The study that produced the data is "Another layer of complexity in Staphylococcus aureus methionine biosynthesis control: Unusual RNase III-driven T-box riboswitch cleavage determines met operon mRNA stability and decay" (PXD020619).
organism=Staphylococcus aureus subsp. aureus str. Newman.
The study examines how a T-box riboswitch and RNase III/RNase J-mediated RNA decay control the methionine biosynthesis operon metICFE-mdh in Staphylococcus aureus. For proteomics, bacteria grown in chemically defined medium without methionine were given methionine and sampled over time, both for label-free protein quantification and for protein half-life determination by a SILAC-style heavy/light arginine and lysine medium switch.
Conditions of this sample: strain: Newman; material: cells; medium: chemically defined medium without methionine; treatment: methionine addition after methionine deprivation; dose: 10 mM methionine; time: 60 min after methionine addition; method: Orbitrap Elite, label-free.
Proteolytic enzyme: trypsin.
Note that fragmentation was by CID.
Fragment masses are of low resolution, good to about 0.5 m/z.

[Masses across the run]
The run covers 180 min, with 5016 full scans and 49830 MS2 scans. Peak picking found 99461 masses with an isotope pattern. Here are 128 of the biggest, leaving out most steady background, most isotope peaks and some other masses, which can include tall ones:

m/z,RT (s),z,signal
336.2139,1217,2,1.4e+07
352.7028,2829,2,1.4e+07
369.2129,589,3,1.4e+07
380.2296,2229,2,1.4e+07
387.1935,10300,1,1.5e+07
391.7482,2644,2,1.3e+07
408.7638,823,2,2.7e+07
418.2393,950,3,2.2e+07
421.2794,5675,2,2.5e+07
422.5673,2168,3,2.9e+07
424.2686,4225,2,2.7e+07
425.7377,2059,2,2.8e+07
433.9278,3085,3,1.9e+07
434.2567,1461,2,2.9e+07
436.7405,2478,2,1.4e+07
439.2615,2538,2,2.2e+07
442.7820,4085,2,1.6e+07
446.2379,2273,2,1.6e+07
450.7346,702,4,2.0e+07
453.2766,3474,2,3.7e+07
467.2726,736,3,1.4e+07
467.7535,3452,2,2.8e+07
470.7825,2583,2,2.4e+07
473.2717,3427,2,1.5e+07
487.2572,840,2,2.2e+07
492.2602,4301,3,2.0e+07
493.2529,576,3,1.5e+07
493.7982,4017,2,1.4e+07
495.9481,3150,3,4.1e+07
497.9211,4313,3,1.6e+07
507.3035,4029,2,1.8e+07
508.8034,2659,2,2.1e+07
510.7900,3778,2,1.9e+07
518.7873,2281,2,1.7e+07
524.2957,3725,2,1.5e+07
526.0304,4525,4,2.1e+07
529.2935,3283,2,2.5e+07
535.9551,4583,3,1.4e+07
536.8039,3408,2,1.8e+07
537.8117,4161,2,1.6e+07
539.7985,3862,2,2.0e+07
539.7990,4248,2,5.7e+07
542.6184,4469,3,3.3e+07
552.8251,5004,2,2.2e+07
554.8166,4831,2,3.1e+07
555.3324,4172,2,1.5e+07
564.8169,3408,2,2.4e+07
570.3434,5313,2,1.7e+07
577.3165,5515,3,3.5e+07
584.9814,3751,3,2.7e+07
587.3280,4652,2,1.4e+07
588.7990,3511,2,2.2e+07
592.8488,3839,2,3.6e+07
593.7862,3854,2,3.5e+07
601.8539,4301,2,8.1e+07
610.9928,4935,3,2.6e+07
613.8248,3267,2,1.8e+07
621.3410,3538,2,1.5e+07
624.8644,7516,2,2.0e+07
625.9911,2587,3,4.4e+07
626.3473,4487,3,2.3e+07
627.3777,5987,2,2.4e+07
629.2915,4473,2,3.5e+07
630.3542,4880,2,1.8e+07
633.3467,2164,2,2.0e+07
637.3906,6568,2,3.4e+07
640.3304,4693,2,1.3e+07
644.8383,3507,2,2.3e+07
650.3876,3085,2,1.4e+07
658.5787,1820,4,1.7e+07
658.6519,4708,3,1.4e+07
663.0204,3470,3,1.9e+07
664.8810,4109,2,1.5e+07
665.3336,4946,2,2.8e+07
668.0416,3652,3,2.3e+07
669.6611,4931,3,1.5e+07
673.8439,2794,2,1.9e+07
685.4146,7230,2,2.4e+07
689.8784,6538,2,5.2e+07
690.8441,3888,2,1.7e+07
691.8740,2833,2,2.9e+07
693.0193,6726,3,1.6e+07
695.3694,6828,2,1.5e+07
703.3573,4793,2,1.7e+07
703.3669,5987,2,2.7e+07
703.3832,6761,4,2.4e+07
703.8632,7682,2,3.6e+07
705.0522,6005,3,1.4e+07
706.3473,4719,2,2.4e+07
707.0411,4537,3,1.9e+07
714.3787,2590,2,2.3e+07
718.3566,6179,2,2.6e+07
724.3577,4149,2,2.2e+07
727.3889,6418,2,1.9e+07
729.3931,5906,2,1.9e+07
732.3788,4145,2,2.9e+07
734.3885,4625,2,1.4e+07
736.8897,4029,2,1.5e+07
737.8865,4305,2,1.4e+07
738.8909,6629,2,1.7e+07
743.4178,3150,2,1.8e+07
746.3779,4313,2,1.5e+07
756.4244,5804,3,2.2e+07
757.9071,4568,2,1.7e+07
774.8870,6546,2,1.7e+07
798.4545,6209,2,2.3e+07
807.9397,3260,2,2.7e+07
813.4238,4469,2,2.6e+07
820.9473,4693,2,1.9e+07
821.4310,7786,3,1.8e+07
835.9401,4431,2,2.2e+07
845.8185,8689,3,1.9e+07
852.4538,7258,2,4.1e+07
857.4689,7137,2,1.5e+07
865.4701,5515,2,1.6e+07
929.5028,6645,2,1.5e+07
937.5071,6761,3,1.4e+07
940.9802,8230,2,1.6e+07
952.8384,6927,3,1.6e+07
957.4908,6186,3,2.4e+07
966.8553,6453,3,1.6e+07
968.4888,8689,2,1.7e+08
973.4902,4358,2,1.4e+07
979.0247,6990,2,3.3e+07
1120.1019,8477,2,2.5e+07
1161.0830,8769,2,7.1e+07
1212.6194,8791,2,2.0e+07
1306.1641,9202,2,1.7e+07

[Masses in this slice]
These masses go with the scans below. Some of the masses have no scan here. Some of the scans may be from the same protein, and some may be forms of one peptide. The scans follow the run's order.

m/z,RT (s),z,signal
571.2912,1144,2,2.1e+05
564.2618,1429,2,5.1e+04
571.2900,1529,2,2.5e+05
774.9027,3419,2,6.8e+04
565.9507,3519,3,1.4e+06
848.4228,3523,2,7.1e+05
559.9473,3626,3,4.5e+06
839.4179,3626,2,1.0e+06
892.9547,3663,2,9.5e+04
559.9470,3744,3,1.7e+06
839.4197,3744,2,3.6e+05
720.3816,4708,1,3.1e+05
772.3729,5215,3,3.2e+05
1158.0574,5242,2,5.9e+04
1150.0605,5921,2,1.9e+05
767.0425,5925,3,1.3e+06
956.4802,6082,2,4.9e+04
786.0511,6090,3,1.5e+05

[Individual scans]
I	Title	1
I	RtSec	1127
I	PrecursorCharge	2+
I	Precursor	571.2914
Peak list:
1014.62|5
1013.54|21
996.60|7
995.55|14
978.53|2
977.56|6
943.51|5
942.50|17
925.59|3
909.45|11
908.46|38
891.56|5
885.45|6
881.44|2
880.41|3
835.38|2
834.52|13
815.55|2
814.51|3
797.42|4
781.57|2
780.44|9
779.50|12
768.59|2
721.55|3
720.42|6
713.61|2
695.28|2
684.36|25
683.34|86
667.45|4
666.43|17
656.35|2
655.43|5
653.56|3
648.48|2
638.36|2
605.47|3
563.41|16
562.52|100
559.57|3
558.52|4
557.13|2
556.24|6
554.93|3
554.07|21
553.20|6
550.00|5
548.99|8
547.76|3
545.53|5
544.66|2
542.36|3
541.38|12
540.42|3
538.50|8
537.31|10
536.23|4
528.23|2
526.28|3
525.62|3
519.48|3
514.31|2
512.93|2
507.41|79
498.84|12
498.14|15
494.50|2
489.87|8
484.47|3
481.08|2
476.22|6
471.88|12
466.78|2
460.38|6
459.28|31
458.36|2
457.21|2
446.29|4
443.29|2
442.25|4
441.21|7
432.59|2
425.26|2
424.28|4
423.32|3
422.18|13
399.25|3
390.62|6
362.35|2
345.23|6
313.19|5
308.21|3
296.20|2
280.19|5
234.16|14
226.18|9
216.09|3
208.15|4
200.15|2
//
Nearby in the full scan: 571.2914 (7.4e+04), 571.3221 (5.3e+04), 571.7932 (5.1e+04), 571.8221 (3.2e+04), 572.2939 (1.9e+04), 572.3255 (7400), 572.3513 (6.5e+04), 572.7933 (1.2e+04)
Peak assignments: 234.16 [y2]; 362.35 [y3]; 459.28 [y4]; 720.42 [y6]; 834.52 [y7]; 308.21 [b2]; 422.18 [b3]; 683.34 [b5]; 780.44 [b6]; 908.46 [b7]; 995.55 [b8]; 345.23 [y3-NH3]; 977.56 [b8-H2O]; 280.19 [a2]; 562.52 [precursor-H2O 2+]; 423.32 [b3 iso1]; 460.38 [y4 iso1]; 684.36 [b5 iso1]; 721.55 [y6 iso1]; 781.57 [b6 iso1]; 835.38 [y7 iso1]; 909.45 [b7 iso1]; 996.60 [b8 iso1]
Hits: {"[Carbamidomethyl]-HLNFNPQSK": "75%"}
Source protein: Transketolase (tkt, P66962), if the peptide is right

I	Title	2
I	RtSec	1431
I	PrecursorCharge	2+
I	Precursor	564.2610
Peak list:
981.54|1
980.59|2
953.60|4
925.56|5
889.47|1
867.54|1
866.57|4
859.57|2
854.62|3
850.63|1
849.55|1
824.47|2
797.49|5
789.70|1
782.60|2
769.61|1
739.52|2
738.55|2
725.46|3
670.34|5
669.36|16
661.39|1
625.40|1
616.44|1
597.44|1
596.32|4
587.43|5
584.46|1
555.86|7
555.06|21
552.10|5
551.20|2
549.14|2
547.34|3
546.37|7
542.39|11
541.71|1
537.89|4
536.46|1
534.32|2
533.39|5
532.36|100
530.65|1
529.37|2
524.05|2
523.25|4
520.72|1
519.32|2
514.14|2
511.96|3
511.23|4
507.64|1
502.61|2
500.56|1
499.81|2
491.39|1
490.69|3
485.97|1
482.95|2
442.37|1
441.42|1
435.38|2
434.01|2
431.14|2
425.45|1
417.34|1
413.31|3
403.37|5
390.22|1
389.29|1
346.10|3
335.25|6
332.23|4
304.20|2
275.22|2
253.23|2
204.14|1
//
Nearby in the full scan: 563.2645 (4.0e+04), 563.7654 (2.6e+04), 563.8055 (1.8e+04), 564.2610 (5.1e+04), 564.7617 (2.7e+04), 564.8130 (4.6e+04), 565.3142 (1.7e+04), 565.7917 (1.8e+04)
Peak assignments: 304.20 [y2]; 403.37 [y3]; 532.36 [y4]; 669.36 [y5]; 335.25 [y5 2+]; 435.38 [y7 2+]; 346.10 [b3]; 596.32 [b5]; 725.46 [b6]; 953.60 [b8]; 925.56 [a8]; 555.06 [precursor-H2O 2+]; 533.39 [y4 iso1]; 597.44 [b5 iso1]; 670.34 [y5 iso1]
Hits: {"[Gln->pyro-Glu]-QM[Oxidation]SIHEVER": "99%"}
Source protein: NAD-specific glutamate dehydrogenase (gluD, Q99VD0)

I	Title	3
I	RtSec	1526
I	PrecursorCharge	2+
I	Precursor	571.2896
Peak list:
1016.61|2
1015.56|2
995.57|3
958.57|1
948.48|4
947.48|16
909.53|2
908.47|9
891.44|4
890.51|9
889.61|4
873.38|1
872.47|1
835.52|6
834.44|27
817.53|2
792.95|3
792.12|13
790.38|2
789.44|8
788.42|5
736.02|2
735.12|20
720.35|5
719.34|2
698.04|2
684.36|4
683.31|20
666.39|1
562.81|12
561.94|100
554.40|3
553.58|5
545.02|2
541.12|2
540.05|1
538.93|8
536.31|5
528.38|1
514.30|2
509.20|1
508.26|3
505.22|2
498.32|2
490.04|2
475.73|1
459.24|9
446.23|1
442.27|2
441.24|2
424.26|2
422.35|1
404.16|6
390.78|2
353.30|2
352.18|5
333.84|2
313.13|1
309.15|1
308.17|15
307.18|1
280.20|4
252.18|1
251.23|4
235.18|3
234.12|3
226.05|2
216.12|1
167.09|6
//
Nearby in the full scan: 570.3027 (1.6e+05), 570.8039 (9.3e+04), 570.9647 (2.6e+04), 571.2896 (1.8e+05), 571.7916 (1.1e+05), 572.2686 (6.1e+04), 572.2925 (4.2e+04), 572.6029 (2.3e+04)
Peak assignments: 234.12 [y2]; 459.24 [y4]; 720.35 [y6]; 834.44 [y7]; 947.48 [y8]; 308.17 [b2]; 683.31 [b5]; 908.47 [b7]; 995.57 [b8]; 441.24 [y4-H2O]; 404.16 [b3-H2O]; 890.51 [b7-H2O]; 167.09 [a1]; 280.20 [a2]; 561.94 [precursor-H2O 2+]; 684.36 [b5 iso1]; 835.52 [y7 iso1]; 909.53 [b7 iso1]; 948.48 [y8 iso1]
Hits: {"H[Carbamidomethyl]LNFNPQSK": "45%", "[Carbamidomethyl]-HLNFNPQSK": "45%"}
Localization is not certain.
Source protein: Transketolase (tkt, P66962)

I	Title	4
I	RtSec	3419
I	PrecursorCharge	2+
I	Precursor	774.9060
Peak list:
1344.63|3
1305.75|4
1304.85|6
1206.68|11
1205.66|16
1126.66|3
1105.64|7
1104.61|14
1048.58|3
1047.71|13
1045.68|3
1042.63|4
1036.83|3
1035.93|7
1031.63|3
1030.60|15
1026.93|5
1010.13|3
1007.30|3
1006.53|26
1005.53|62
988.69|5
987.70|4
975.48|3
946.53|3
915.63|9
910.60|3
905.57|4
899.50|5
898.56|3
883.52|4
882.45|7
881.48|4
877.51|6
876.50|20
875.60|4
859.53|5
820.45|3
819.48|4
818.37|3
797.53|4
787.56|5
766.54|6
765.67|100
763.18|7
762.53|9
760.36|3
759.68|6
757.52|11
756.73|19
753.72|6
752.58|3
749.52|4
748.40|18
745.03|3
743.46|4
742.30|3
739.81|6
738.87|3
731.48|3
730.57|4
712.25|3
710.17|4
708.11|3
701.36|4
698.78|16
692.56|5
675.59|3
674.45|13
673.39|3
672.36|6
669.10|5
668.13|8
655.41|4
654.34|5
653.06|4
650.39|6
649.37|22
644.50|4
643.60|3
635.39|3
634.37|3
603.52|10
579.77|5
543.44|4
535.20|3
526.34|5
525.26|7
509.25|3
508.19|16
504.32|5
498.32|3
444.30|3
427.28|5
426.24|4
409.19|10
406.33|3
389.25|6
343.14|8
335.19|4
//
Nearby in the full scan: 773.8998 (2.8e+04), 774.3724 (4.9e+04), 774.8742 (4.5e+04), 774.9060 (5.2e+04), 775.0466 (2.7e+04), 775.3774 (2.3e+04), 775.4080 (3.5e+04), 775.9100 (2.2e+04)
Peak assignments: 389.25 [y3]; 504.32 [y4]; 603.52 [y5]; 674.45 [y6]; 787.56 [y7]; 915.63 [y8]; 1030.60 [y9]; 634.37 [b5]; 762.53 [b6]; 875.60 [b7]; 946.53 [b8]; 1045.68 [b9]; 898.56 [y8-NH3]; 765.67 [precursor-H2O 2+]; 675.59 [y6 iso1]; 1031.63 [y9 iso1]
Hits: {"FNEKDQLAVDTLR": "99%"}
Source protein: Transketolase (tkt, P66962)

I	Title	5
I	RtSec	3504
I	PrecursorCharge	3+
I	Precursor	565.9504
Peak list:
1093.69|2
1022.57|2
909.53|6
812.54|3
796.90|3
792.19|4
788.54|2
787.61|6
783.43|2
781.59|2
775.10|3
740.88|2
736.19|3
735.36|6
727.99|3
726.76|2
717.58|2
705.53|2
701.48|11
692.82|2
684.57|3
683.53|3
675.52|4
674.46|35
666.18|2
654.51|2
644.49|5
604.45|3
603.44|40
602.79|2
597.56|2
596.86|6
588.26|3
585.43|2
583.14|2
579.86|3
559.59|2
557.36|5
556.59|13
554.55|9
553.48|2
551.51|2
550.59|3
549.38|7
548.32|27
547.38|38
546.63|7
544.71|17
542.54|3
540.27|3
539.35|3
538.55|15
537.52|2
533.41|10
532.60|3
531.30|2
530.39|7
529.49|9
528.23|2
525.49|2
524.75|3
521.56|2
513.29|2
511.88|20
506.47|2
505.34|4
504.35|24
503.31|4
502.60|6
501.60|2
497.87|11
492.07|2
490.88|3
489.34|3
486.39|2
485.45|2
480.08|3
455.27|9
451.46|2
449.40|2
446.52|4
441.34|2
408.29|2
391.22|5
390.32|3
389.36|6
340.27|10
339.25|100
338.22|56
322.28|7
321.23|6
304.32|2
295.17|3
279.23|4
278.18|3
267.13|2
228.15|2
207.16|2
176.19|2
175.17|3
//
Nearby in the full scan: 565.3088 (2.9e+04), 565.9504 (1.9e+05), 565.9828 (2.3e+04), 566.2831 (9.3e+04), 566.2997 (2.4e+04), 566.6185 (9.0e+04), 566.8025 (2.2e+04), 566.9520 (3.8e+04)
Against scan 4, this peptide measures about 147.03 Da heavier. Shared peaks include scan 4's y3, y4, y5, y6 and y7. Moved by the same mass: scan 4's b6 to 909.53 (b7 here), b7 to 1022.57 (b8 here), b8 to 1093.69 (b9 here).
Peak assignments: 175.17 [y1]; 389.36 [y3]; 504.35 [y4]; 603.44 [y5]; 674.46 [y6]; 787.61 [y7]; 644.49 [y11 2+]; 701.48 [y12 2+]; 775.10 [y13 2+]; 295.17 [b2]; 909.53 [b7]; 455.27 [b7 2+]; 1022.57 [b8]; 511.88 [b8 2+]; 1093.69 [b9]; 547.38 [b9 2+]; 585.43 [y5-H2O]; 538.55 [b9-H2O 2+ or b4]; 505.34 [y4 iso1]; 604.45 [y5 iso1]; 675.52 [y6 iso1]; 788.54 [y7 iso1]
Hits: {"M[Oxidation]FNEKDQLAVDTLR": "99%"}
Source protein: Transketolase (tkt, P66962)

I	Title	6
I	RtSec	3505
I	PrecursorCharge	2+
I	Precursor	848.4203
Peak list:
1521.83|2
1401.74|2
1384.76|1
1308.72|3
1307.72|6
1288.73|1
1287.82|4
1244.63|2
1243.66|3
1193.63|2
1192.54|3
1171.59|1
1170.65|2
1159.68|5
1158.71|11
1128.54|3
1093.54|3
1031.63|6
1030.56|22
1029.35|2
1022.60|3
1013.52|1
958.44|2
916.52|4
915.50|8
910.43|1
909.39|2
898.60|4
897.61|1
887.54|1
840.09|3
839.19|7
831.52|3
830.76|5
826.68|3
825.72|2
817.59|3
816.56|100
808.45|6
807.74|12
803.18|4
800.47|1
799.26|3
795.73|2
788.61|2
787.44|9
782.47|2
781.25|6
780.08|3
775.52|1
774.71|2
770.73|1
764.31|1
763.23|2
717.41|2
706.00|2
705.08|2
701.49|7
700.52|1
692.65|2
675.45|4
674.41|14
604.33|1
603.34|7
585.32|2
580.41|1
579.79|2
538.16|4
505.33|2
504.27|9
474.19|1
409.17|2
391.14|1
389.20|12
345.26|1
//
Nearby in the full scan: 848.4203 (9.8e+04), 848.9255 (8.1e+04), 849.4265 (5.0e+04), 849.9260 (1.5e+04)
The same neutral mass as scan 5, at another charge and at about the same time. The peaks in common include that scan's b8, b9, y3, y4, y5, y6, y7 and y12 2+.
Peak assignments: 389.20 [y3]; 504.27 [y4]; 603.34 [y5]; 674.41 [y6]; 787.44 [y7]; 915.50 [y8]; 1030.56 [y9]; 1158.71 [y10]; 1287.82 [y11]; 1401.74 [y12]; 701.49 [y12 2+]; 538.16 [b4]; 781.25 [b6]; 909.39 [b7]; 1022.60 [b8]; 1093.54 [b9]; 1192.54 [b10]; 1307.72 [b11]; 763.23 [b6-H2O]; 505.33 [y4 iso1]; 604.33 [y5 iso1]; 675.45 [y6 iso1]; 788.61 [y7 iso1]; 910.43 [b7 iso1]; 916.52 [y8 iso1]; 1031.63 [y9 iso1]; 1159.68 [y10 iso1]; 1193.63 [b10 iso1]; 1288.73 [y11 iso1]; 1308.72 [b11 iso1]
Hits: {"M[Oxidation]FNEKDQLAVDTLR": "99%"}
Source protein: Transketolase (tkt, P66962)

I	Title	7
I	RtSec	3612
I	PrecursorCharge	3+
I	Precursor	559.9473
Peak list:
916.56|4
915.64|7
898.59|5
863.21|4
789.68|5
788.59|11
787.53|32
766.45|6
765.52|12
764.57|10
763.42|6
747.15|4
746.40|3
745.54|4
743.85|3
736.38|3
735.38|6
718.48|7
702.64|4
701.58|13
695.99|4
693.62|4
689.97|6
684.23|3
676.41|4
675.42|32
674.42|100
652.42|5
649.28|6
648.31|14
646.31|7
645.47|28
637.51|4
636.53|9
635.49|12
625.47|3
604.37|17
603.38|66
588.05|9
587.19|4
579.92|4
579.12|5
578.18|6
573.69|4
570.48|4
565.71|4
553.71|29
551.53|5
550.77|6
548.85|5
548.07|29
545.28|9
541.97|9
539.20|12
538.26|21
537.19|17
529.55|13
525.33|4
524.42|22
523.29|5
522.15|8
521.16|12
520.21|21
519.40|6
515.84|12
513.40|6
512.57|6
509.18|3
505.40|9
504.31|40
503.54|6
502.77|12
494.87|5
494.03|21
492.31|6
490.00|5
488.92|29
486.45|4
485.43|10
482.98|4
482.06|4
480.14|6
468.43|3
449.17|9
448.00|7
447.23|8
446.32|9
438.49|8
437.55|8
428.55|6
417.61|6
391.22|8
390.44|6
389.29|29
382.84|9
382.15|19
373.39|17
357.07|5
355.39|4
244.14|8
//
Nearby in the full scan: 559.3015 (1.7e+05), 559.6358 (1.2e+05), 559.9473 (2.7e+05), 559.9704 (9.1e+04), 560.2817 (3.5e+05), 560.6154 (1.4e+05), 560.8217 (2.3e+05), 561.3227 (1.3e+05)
Against scan 6, the neutral mass is about 18.01 Da lighter. The peaks in common include scan 6's y3, y4, y5, y6, y7 and y8. Shifted by that mass: scan 6's b4 to 520.21, b6 to 763.42.
Peak assignments: 389.29 [y3]; 504.31 [y4]; 603.38 [y5]; 674.42 [y6]; 787.53 [y7]; 915.64 [y8]; 515.84 [y9 2+]; 635.49 [y11 2+]; 520.21 [b4]; 648.31 [b5]; 763.42 [b6]; 382.15 [b6 2+]; 446.32 [b7 2+]; 502.77 [b8 2+]; 538.26 [b9 2+]; 588.05 [b10 2+]; 645.47 [b11 2+]; 390.44 [y3 iso1]; 505.40 [y4 iso1]; 604.37 [y5 iso1]; 649.28 [b5 iso1]; 675.42 [y6 iso1]; 788.59 [y7 iso1]; 916.56 [y8 iso1]
Hits: {"M[Oxidation]FNE[Dehydrated]KDQLAVDTLR": "70%", "M[Oxidation]FNEKD[Dehydrated]QLAVDTLR": "10%"}
Localization is not certain.
Source protein: Transketolase (tkt, P66962), if the peptide is right

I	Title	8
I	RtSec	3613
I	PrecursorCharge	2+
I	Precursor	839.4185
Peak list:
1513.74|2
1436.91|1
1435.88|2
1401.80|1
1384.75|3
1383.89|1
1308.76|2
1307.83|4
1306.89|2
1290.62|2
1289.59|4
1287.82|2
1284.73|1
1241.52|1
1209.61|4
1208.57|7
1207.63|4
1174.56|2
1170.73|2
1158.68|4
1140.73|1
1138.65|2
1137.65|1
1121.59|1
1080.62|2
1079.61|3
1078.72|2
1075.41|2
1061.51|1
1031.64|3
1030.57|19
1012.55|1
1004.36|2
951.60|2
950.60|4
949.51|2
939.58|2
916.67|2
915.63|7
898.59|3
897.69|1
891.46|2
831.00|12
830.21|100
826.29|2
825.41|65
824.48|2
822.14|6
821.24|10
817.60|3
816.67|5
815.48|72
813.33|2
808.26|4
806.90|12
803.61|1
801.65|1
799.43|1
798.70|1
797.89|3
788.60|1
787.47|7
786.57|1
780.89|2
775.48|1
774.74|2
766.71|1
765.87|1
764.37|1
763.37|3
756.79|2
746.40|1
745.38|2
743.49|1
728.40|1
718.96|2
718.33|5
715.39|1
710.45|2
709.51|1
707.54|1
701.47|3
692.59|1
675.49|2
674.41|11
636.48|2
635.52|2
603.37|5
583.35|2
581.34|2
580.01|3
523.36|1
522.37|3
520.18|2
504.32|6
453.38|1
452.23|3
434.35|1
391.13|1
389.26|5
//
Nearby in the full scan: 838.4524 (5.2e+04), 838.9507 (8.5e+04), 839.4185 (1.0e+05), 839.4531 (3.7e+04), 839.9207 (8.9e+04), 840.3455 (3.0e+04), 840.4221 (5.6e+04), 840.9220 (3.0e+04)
Peak assignments: nothing assigned
Hits: none found

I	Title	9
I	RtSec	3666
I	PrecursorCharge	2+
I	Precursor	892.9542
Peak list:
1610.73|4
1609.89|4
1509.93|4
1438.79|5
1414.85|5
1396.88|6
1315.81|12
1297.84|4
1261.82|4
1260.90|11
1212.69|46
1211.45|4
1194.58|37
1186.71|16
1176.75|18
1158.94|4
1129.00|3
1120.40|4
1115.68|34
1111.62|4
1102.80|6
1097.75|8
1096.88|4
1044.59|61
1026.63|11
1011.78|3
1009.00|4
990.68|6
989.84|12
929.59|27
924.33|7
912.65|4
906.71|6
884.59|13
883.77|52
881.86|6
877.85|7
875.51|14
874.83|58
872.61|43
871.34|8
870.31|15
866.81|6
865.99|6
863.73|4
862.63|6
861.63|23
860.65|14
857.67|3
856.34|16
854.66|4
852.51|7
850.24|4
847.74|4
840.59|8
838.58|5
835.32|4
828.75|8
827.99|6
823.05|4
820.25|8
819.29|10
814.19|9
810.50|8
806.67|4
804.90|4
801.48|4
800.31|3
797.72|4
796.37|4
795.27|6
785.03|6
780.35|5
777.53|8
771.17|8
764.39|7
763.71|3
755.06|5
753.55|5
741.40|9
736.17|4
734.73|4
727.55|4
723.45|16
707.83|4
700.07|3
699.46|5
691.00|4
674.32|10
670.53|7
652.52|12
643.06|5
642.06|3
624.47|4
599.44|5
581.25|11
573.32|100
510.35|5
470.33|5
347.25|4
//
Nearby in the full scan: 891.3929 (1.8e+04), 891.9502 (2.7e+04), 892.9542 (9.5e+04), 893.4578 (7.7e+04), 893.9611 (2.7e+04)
Peak assignments: 347.25 [y3]; 573.32 [y5]; 674.32 [y6]; 872.61 [y8]; 929.59 [y9]; 1044.59 [y10]; 1115.68 [y11]; 1186.71 [y12]; 1315.81 [y13]; 1414.85 [y14]; 814.19 [y16 2+]; 470.33 [b5]; 599.44 [b6]; 670.53 [b7]; 741.40 [b8]; 1111.62 [b12]; 1212.69 [b13]; 1438.79 [b15]; 1509.93 [b16]; 912.65 [y9-NH3]; 1026.63 [y10-H2O]; 1609.89 [y16-NH3]; 652.52 [b7-H2O]; 723.45 [b8-H2O]; 838.58 [b9-H2O]; 883.77 [precursor-H2O 2+]; 1610.73 [y16-NH3 iso1]
Hits: {"ASIVVEAAN[Deamidated]GPTTPEATR": "99%"}
Source protein: NAD-specific glutamate dehydrogenase (gluD, Q99VD0)

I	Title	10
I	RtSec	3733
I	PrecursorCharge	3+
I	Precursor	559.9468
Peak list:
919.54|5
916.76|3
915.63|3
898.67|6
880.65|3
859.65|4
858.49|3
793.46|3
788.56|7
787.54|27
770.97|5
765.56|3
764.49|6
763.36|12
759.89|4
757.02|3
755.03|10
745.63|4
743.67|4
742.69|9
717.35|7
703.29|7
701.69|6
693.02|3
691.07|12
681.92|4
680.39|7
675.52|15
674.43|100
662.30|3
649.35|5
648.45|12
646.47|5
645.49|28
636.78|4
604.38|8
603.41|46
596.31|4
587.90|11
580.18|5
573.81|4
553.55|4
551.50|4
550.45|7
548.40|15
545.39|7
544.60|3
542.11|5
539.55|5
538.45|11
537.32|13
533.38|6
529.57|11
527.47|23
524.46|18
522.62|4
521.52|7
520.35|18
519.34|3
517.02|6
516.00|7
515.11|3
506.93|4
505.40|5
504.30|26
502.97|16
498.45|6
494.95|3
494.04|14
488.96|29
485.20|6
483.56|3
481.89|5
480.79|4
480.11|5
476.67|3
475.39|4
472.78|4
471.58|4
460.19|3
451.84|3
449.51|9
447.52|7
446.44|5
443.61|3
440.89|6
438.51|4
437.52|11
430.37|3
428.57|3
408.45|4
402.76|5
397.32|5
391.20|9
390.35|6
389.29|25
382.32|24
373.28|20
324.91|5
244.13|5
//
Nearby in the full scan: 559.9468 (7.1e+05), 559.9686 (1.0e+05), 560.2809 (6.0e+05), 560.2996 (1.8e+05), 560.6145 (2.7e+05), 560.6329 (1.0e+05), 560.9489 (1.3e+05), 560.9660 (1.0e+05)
Against scan 6, this peptide measures about 18.01 Da lighter. The peaks in common include scan 6's y3, y4, y5, y6, y7 and y8. Moved by the same mass: scan 6's b4 to 520.35, b6 to 763.36.
Peak assignments: 389.29 [y3]; 504.30 [y4]; 603.41 [y5]; 674.43 [y6]; 787.54 [y7]; 915.63 [y8]; 520.35 [b4]; 648.45 [b5]; 763.36 [b6]; 382.32 [b6 2+]; 502.97 [b8 2+]; 587.90 [b10 2+]; 645.49 [b11 2+]; 391.20 [b3-H2O]; 390.35 [y3 iso1]; 505.40 [y4 iso1]; 521.52 [b4 iso1]; 604.38 [y5 iso1]; 649.35 [b5 iso1]; 675.52 [y6 iso1]; 764.49 [b6 iso1]; 788.56 [y7 iso1]
Hits: {"M[Oxidation]FNE[Dehydrated]KDQLAVDTLR": "65%", "M[Oxidation]FNEKD[Dehydrated]QLAVDTLR": "5%"}
Localization is not certain.
Source protein: Transketolase (tkt, P66962), if the peptide is right

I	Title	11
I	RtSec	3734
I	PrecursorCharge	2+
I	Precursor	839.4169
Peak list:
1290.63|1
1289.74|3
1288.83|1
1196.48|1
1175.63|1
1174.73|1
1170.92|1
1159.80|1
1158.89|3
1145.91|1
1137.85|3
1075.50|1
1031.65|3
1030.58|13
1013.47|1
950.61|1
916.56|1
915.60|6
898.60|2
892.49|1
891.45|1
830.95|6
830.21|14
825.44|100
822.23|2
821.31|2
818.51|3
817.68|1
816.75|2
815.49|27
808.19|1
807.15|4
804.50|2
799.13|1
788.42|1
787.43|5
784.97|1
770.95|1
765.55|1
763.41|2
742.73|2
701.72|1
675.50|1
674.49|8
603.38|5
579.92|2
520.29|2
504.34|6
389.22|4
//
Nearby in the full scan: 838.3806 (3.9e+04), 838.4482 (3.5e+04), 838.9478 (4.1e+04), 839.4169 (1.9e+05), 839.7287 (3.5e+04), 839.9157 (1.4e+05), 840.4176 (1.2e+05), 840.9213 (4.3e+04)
Against scan 6, the neutral mass is about 18.01 Da lighter. Recurring here: that scan's y3, y4, y5, y6, y7, y8, y9 and y10. Shifted by that mass: scan 6's b11 to 1289.74.
Peak assignments: 389.22 [y3]; 504.34 [y4]; 603.38 [y5]; 674.49 [y6]; 787.43 [y7]; 915.60 [y8]; 1030.58 [y9]; 1158.89 [y10]; 1289.74 [b11]; 830.21 [precursor-H2O 2+]; 675.50 [y6 iso1]; 788.42 [y7 iso1]; 916.56 [y8 iso1]; 1031.65 [y9 iso1]; 1159.80 [y10 iso1]; 1290.63 [b11 iso1]
Hits: {"M[Oxidation]FNE[Dehydrated]KDQLAVDTLR": "85%"}
Source protein: Transketolase (tkt, P66962)

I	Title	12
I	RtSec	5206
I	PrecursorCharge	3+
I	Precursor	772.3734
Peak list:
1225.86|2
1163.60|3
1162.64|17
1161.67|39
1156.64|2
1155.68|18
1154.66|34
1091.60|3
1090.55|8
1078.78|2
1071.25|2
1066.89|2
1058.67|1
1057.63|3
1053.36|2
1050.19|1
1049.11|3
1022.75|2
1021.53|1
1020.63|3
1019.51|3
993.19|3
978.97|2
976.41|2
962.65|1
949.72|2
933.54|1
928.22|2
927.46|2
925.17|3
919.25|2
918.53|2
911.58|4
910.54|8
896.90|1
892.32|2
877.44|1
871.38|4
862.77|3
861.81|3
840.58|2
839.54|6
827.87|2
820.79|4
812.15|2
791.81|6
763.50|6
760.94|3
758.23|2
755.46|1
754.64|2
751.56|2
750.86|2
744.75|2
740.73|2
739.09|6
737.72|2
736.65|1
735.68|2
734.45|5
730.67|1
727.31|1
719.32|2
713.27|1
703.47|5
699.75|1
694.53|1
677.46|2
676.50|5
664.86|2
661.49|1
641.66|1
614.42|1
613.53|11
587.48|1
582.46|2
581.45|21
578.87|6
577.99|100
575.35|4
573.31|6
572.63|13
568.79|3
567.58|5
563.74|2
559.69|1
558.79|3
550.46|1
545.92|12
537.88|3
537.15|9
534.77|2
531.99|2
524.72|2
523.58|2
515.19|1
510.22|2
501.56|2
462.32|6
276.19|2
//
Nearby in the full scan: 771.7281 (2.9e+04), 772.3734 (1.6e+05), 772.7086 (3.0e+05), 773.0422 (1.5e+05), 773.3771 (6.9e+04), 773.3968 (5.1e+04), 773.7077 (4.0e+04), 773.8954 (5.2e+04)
Peak assignments: 462.32 [y3]; 575.35 [y4]; 676.50 [y5]; 839.54 [y6]; 910.54 [y7]; 1057.63 [y8]; 1154.66 [y9]; 577.99 [y9 2+]; 613.53 [y10 2+]; 925.17 [y17 2+]; 734.45 [b8]; 1019.51 [b11]; 1090.55 [b12]; 545.92 [b12 2+]; 1161.67 [b13]; 581.45 [b13 2+]; 703.47 [b15 2+]; 739.09 [b16 2+]; 1020.63 [b20 2+]; 572.63 [b13-H2O 2+]; 537.15 [b12-H2O 2+ or b12-NH3 2+]; 677.46 [y5 iso1]; 840.58 [y6 iso1]; 911.58 [y7 iso1]; 1058.67 [y8 iso1]; 1091.60 [b12 iso1]; 1155.68 [y9 iso1]; 1162.64 [b13 iso1]
Hits: {"ANSGHPGLPMGAAPM[Oxidation]AYTLWTR": "99%"}
Source protein: Transketolase (tkt, P66962)

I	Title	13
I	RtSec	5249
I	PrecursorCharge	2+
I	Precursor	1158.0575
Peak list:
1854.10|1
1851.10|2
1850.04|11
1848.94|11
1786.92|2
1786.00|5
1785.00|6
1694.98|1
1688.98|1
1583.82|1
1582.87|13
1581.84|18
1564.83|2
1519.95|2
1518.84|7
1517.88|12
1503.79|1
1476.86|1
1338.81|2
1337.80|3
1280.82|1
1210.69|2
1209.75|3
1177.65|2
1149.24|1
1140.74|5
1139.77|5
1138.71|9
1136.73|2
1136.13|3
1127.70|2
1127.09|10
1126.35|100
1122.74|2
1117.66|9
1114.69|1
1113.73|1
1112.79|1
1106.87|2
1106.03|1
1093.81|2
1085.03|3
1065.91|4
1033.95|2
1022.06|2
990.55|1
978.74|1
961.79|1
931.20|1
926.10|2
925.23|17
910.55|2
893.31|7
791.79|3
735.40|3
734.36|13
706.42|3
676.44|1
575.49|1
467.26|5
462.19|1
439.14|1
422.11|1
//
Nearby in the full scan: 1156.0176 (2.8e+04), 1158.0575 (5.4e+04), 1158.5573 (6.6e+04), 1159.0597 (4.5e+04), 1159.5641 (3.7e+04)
Peak assignments: 1138.71 [y9]; 1209.75 [y10]; 1337.80 [y12]; 1581.84 [y14]; 791.79 [y14 2+]; 1848.94 [y17]; 925.23 [y17 2+]; 1065.91 [y20 2+]; 467.26 [b5]; 734.36 [b8]; 706.42 [a8]; 735.40 [b8 iso1]; 1139.77 [y9 iso1]; 1210.69 [y10 iso1]; 1338.81 [y12 iso1]; 1582.87 [y14 iso1]; 1850.04 [y17 iso1]
Hits: {"ANSGHPGLPM[Oxidation]GAAPMAYTLWTR": "99%"}
Source protein: Transketolase (tkt, P66962)

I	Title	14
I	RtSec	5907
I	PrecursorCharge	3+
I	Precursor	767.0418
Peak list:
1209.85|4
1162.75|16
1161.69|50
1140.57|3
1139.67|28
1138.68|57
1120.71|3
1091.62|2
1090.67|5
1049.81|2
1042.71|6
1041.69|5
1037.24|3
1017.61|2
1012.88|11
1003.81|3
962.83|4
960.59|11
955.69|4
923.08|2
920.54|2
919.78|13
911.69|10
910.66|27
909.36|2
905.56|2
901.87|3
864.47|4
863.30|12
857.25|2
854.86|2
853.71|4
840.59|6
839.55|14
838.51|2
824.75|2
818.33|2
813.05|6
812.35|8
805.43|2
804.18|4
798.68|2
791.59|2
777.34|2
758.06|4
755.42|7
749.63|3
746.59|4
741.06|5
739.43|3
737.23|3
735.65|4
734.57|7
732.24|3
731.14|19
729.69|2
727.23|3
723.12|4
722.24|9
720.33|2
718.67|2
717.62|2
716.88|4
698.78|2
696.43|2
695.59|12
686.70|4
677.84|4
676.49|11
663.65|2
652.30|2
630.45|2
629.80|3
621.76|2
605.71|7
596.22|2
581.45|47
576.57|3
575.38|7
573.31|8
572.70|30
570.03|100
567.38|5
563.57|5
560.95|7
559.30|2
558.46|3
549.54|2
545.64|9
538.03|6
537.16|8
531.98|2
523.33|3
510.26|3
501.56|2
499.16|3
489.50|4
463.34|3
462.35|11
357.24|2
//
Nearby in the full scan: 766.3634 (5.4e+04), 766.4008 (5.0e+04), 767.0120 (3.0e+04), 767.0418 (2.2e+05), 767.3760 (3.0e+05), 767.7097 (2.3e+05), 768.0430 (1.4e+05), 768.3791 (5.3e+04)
Against scan 12, this peptide measures about 15.99 Da lighter. Shared peaks include scan 12's b12 2+, b13, b13 2+, y3, y4, y5, y6 and y7. Moved by the same mass, divided by the ion's charge: scan 12's b15 2+ to 695.59, b16 2+ to 731.14, b20 2+ to 1012.88, y8 to 1041.69, y9 to 1138.68.
Peak assignments: 462.35 [y3]; 575.38 [y4]; 676.49 [y5]; 839.55 [y6]; 910.66 [y7]; 1041.69 [y8]; 1138.68 [y9]; 570.03 [y9 2+]; 1090.67 [b12]; 545.64 [b12 2+]; 1161.69 [b13]; 581.45 [b13 2+]; 695.59 [b15 2+]; 731.14 [b16 2+]; 812.35 [b17 2+]; 863.30 [b18 2+]; 919.78 [b19 2+]; 1012.88 [b20 2+]; 463.34 [y3 iso1]; 576.57 [y4 iso1]; 840.59 [y6 iso1]; 911.69 [y7 iso1]; 1091.62 [b12 iso1]; 1139.67 [y9 iso1]; 1162.75 [b13 iso1]
Hits: {"ANSGHPGLPMGAAPMAYTLWTR": "99%"}
Source protein: Transketolase (tkt, P66962)

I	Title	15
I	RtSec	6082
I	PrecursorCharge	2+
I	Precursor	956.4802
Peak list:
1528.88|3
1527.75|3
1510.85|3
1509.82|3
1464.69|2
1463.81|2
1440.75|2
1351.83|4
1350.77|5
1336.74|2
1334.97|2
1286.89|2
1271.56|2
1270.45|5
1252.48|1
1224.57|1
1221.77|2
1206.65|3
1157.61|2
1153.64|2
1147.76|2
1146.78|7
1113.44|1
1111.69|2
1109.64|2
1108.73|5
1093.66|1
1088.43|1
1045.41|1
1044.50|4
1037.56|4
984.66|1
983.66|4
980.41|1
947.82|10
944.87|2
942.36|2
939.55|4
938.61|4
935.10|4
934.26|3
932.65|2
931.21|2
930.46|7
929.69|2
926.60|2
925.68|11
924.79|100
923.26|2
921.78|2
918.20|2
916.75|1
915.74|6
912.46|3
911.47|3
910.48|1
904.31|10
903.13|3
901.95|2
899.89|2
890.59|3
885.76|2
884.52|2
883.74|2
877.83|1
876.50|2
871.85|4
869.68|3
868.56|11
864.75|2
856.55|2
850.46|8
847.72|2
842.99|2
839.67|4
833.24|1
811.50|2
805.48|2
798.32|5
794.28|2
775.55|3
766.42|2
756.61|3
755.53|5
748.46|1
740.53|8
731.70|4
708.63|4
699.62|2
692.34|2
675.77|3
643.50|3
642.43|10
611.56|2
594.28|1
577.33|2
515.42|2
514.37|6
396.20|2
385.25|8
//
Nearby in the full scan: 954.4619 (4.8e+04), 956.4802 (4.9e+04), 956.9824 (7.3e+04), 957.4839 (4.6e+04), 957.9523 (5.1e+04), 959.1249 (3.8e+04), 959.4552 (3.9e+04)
Peak assignments: 385.25 [y3]; 514.37 [y4]; 642.43 [y5]; 755.53 [y6]; 868.56 [y7]; 983.66 [y8]; 1146.78 [y9]; 1350.77 [y11]; 740.53 [y12 2+]; 766.42 [b7]; 1044.50 [b9]; 1157.61 [b10]; 1527.75 [b13]; 911.47 [b8-H2O]; 1509.82 [b13-H2O]; 947.82 [precursor-H2O 2+]; 515.42 [y4 iso1]; 643.50 [y5 iso1]; 756.61 [y6 iso1]; 869.68 [y7 iso1]; 984.66 [y8 iso1]; 1045.41 [b9 iso1]; 1147.76 [y9 iso1]; 1351.83 [y11 iso1]; 1528.88 [b13 iso1]
Hits: {"LGFDEGM[Oxidation]YDLIKEPLR": "99%"}
Source protein: NAD-specific glutamate dehydrogenase (gluD, Q99VD0)

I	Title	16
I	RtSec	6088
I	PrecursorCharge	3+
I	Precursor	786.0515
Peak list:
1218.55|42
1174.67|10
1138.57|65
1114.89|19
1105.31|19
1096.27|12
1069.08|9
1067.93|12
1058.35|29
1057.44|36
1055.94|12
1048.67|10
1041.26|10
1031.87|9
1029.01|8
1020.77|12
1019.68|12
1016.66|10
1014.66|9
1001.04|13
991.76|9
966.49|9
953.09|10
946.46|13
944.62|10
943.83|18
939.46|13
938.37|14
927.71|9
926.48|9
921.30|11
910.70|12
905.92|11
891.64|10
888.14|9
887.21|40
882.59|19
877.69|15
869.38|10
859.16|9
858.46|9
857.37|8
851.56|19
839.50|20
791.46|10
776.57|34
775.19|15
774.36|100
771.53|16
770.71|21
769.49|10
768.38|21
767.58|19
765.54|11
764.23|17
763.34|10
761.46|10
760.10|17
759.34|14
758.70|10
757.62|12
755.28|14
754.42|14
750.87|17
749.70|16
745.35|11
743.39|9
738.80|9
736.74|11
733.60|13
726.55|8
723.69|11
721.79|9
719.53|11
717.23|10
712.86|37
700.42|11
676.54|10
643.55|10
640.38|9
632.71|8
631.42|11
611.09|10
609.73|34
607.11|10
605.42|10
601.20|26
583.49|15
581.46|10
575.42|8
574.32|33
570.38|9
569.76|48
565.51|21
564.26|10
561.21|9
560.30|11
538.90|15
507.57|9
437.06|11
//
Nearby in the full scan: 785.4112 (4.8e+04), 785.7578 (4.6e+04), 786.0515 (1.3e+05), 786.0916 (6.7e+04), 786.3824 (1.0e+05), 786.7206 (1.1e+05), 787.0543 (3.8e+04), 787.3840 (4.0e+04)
Compared with scan 14, the neutral mass is about 57.03 Da heavier. Shared peaks include scan 14's y6, y9 and y9 2+. Moved by the same mass, divided by the ion's charge: scan 14's b12 2+ to 574.32, b13 to 1218.55, b13 2+ to 609.73, b16 2+ to 759.34, b18 2+ to 891.64.
Peak assignments: 839.50 [y6]; 1138.57 [y9]; 569.76 [y9 2+]; 1057.44 [y20 2+]; 791.46 [b8]; 538.90 [b11 2+]; 574.32 [b12 2+]; 1218.55 [b13]; 609.73 [b13 2+]; 759.34 [b16 2+]; 891.64 [b18 2+]; 676.54 [y5 or y19 3+]; 774.36 [b8-NH3 or y14-H2O 2+]
Hits: {"[Carbamidomethyl]-ANSGHPGLPMGAAPMAYTLWTR": "80%"}
Source protein: Transketolase (tkt, P66962), if the peptide is right

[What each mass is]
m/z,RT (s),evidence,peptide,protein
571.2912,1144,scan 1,[Carbamidomethyl]-HLNFNPQSK (uncertain),"tkt, if the peptide is right"
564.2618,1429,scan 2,[Gln->pyro-Glu]-QM[Oxidation]SIHEVER,gluD
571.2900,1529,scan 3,H[Carbamidomethyl]LNFNPQSK (site uncertain),tkt
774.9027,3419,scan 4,FNEKDQLAVDTLR,tkt
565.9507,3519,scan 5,M[Oxidation]FNEKDQLAVDTLR,tkt
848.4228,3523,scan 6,M[Oxidation]FNEKDQLAVDTLR,tkt
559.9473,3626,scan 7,M[Oxidation]FNE[Dehydrated]KDQLAVDTLR (uncertain),"tkt, if the peptide is right"
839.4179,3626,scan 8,not assigned,-
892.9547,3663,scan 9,ASIVVEAAN[Deamidated]GPTTPEATR,gluD
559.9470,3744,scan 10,M[Oxidation]FNE[Dehydrated]KDQLAVDTLR (uncertain),"tkt, if the peptide is right"
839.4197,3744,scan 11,M[Oxidation]FNE[Dehydrated]KDQLAVDTLR,tkt
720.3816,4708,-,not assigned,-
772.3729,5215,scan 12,ANSGHPGLPMGAAPM[Oxidation]AYTLWTR,tkt
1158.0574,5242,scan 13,ANSGHPGLPM[Oxidation]GAAPMAYTLWTR,tkt
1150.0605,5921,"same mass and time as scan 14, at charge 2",ANSGHPGLPMGAAPMAYTLWTR,tkt
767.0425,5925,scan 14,ANSGHPGLPMGAAPMAYTLWTR,tkt
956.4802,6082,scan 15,LGFDEGM[Oxidation]YDLIKEPLR,gluD
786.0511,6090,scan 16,[Carbamidomethyl]-ANSGHPGLPMGAAPMAYTLWTR (uncertain),"tkt, if the peptide is right"

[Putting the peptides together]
- Scans 2, 9 and 15: 3 peptides of NAD-specific glutamate dehydrogenase (gluD, Q99VD0). These scans cover residues 22-37, 115-123 and 308-325 of its 414 residues.
- Scans 3, 4, 5, 6, 11, 12, 13 and 14: 4 peptides of Transketolase (tkt, P66962). These scans cover residues 1-14 and 24-54 of its 662 residues. Scans 1, 7, 10 and 16 may belong here too.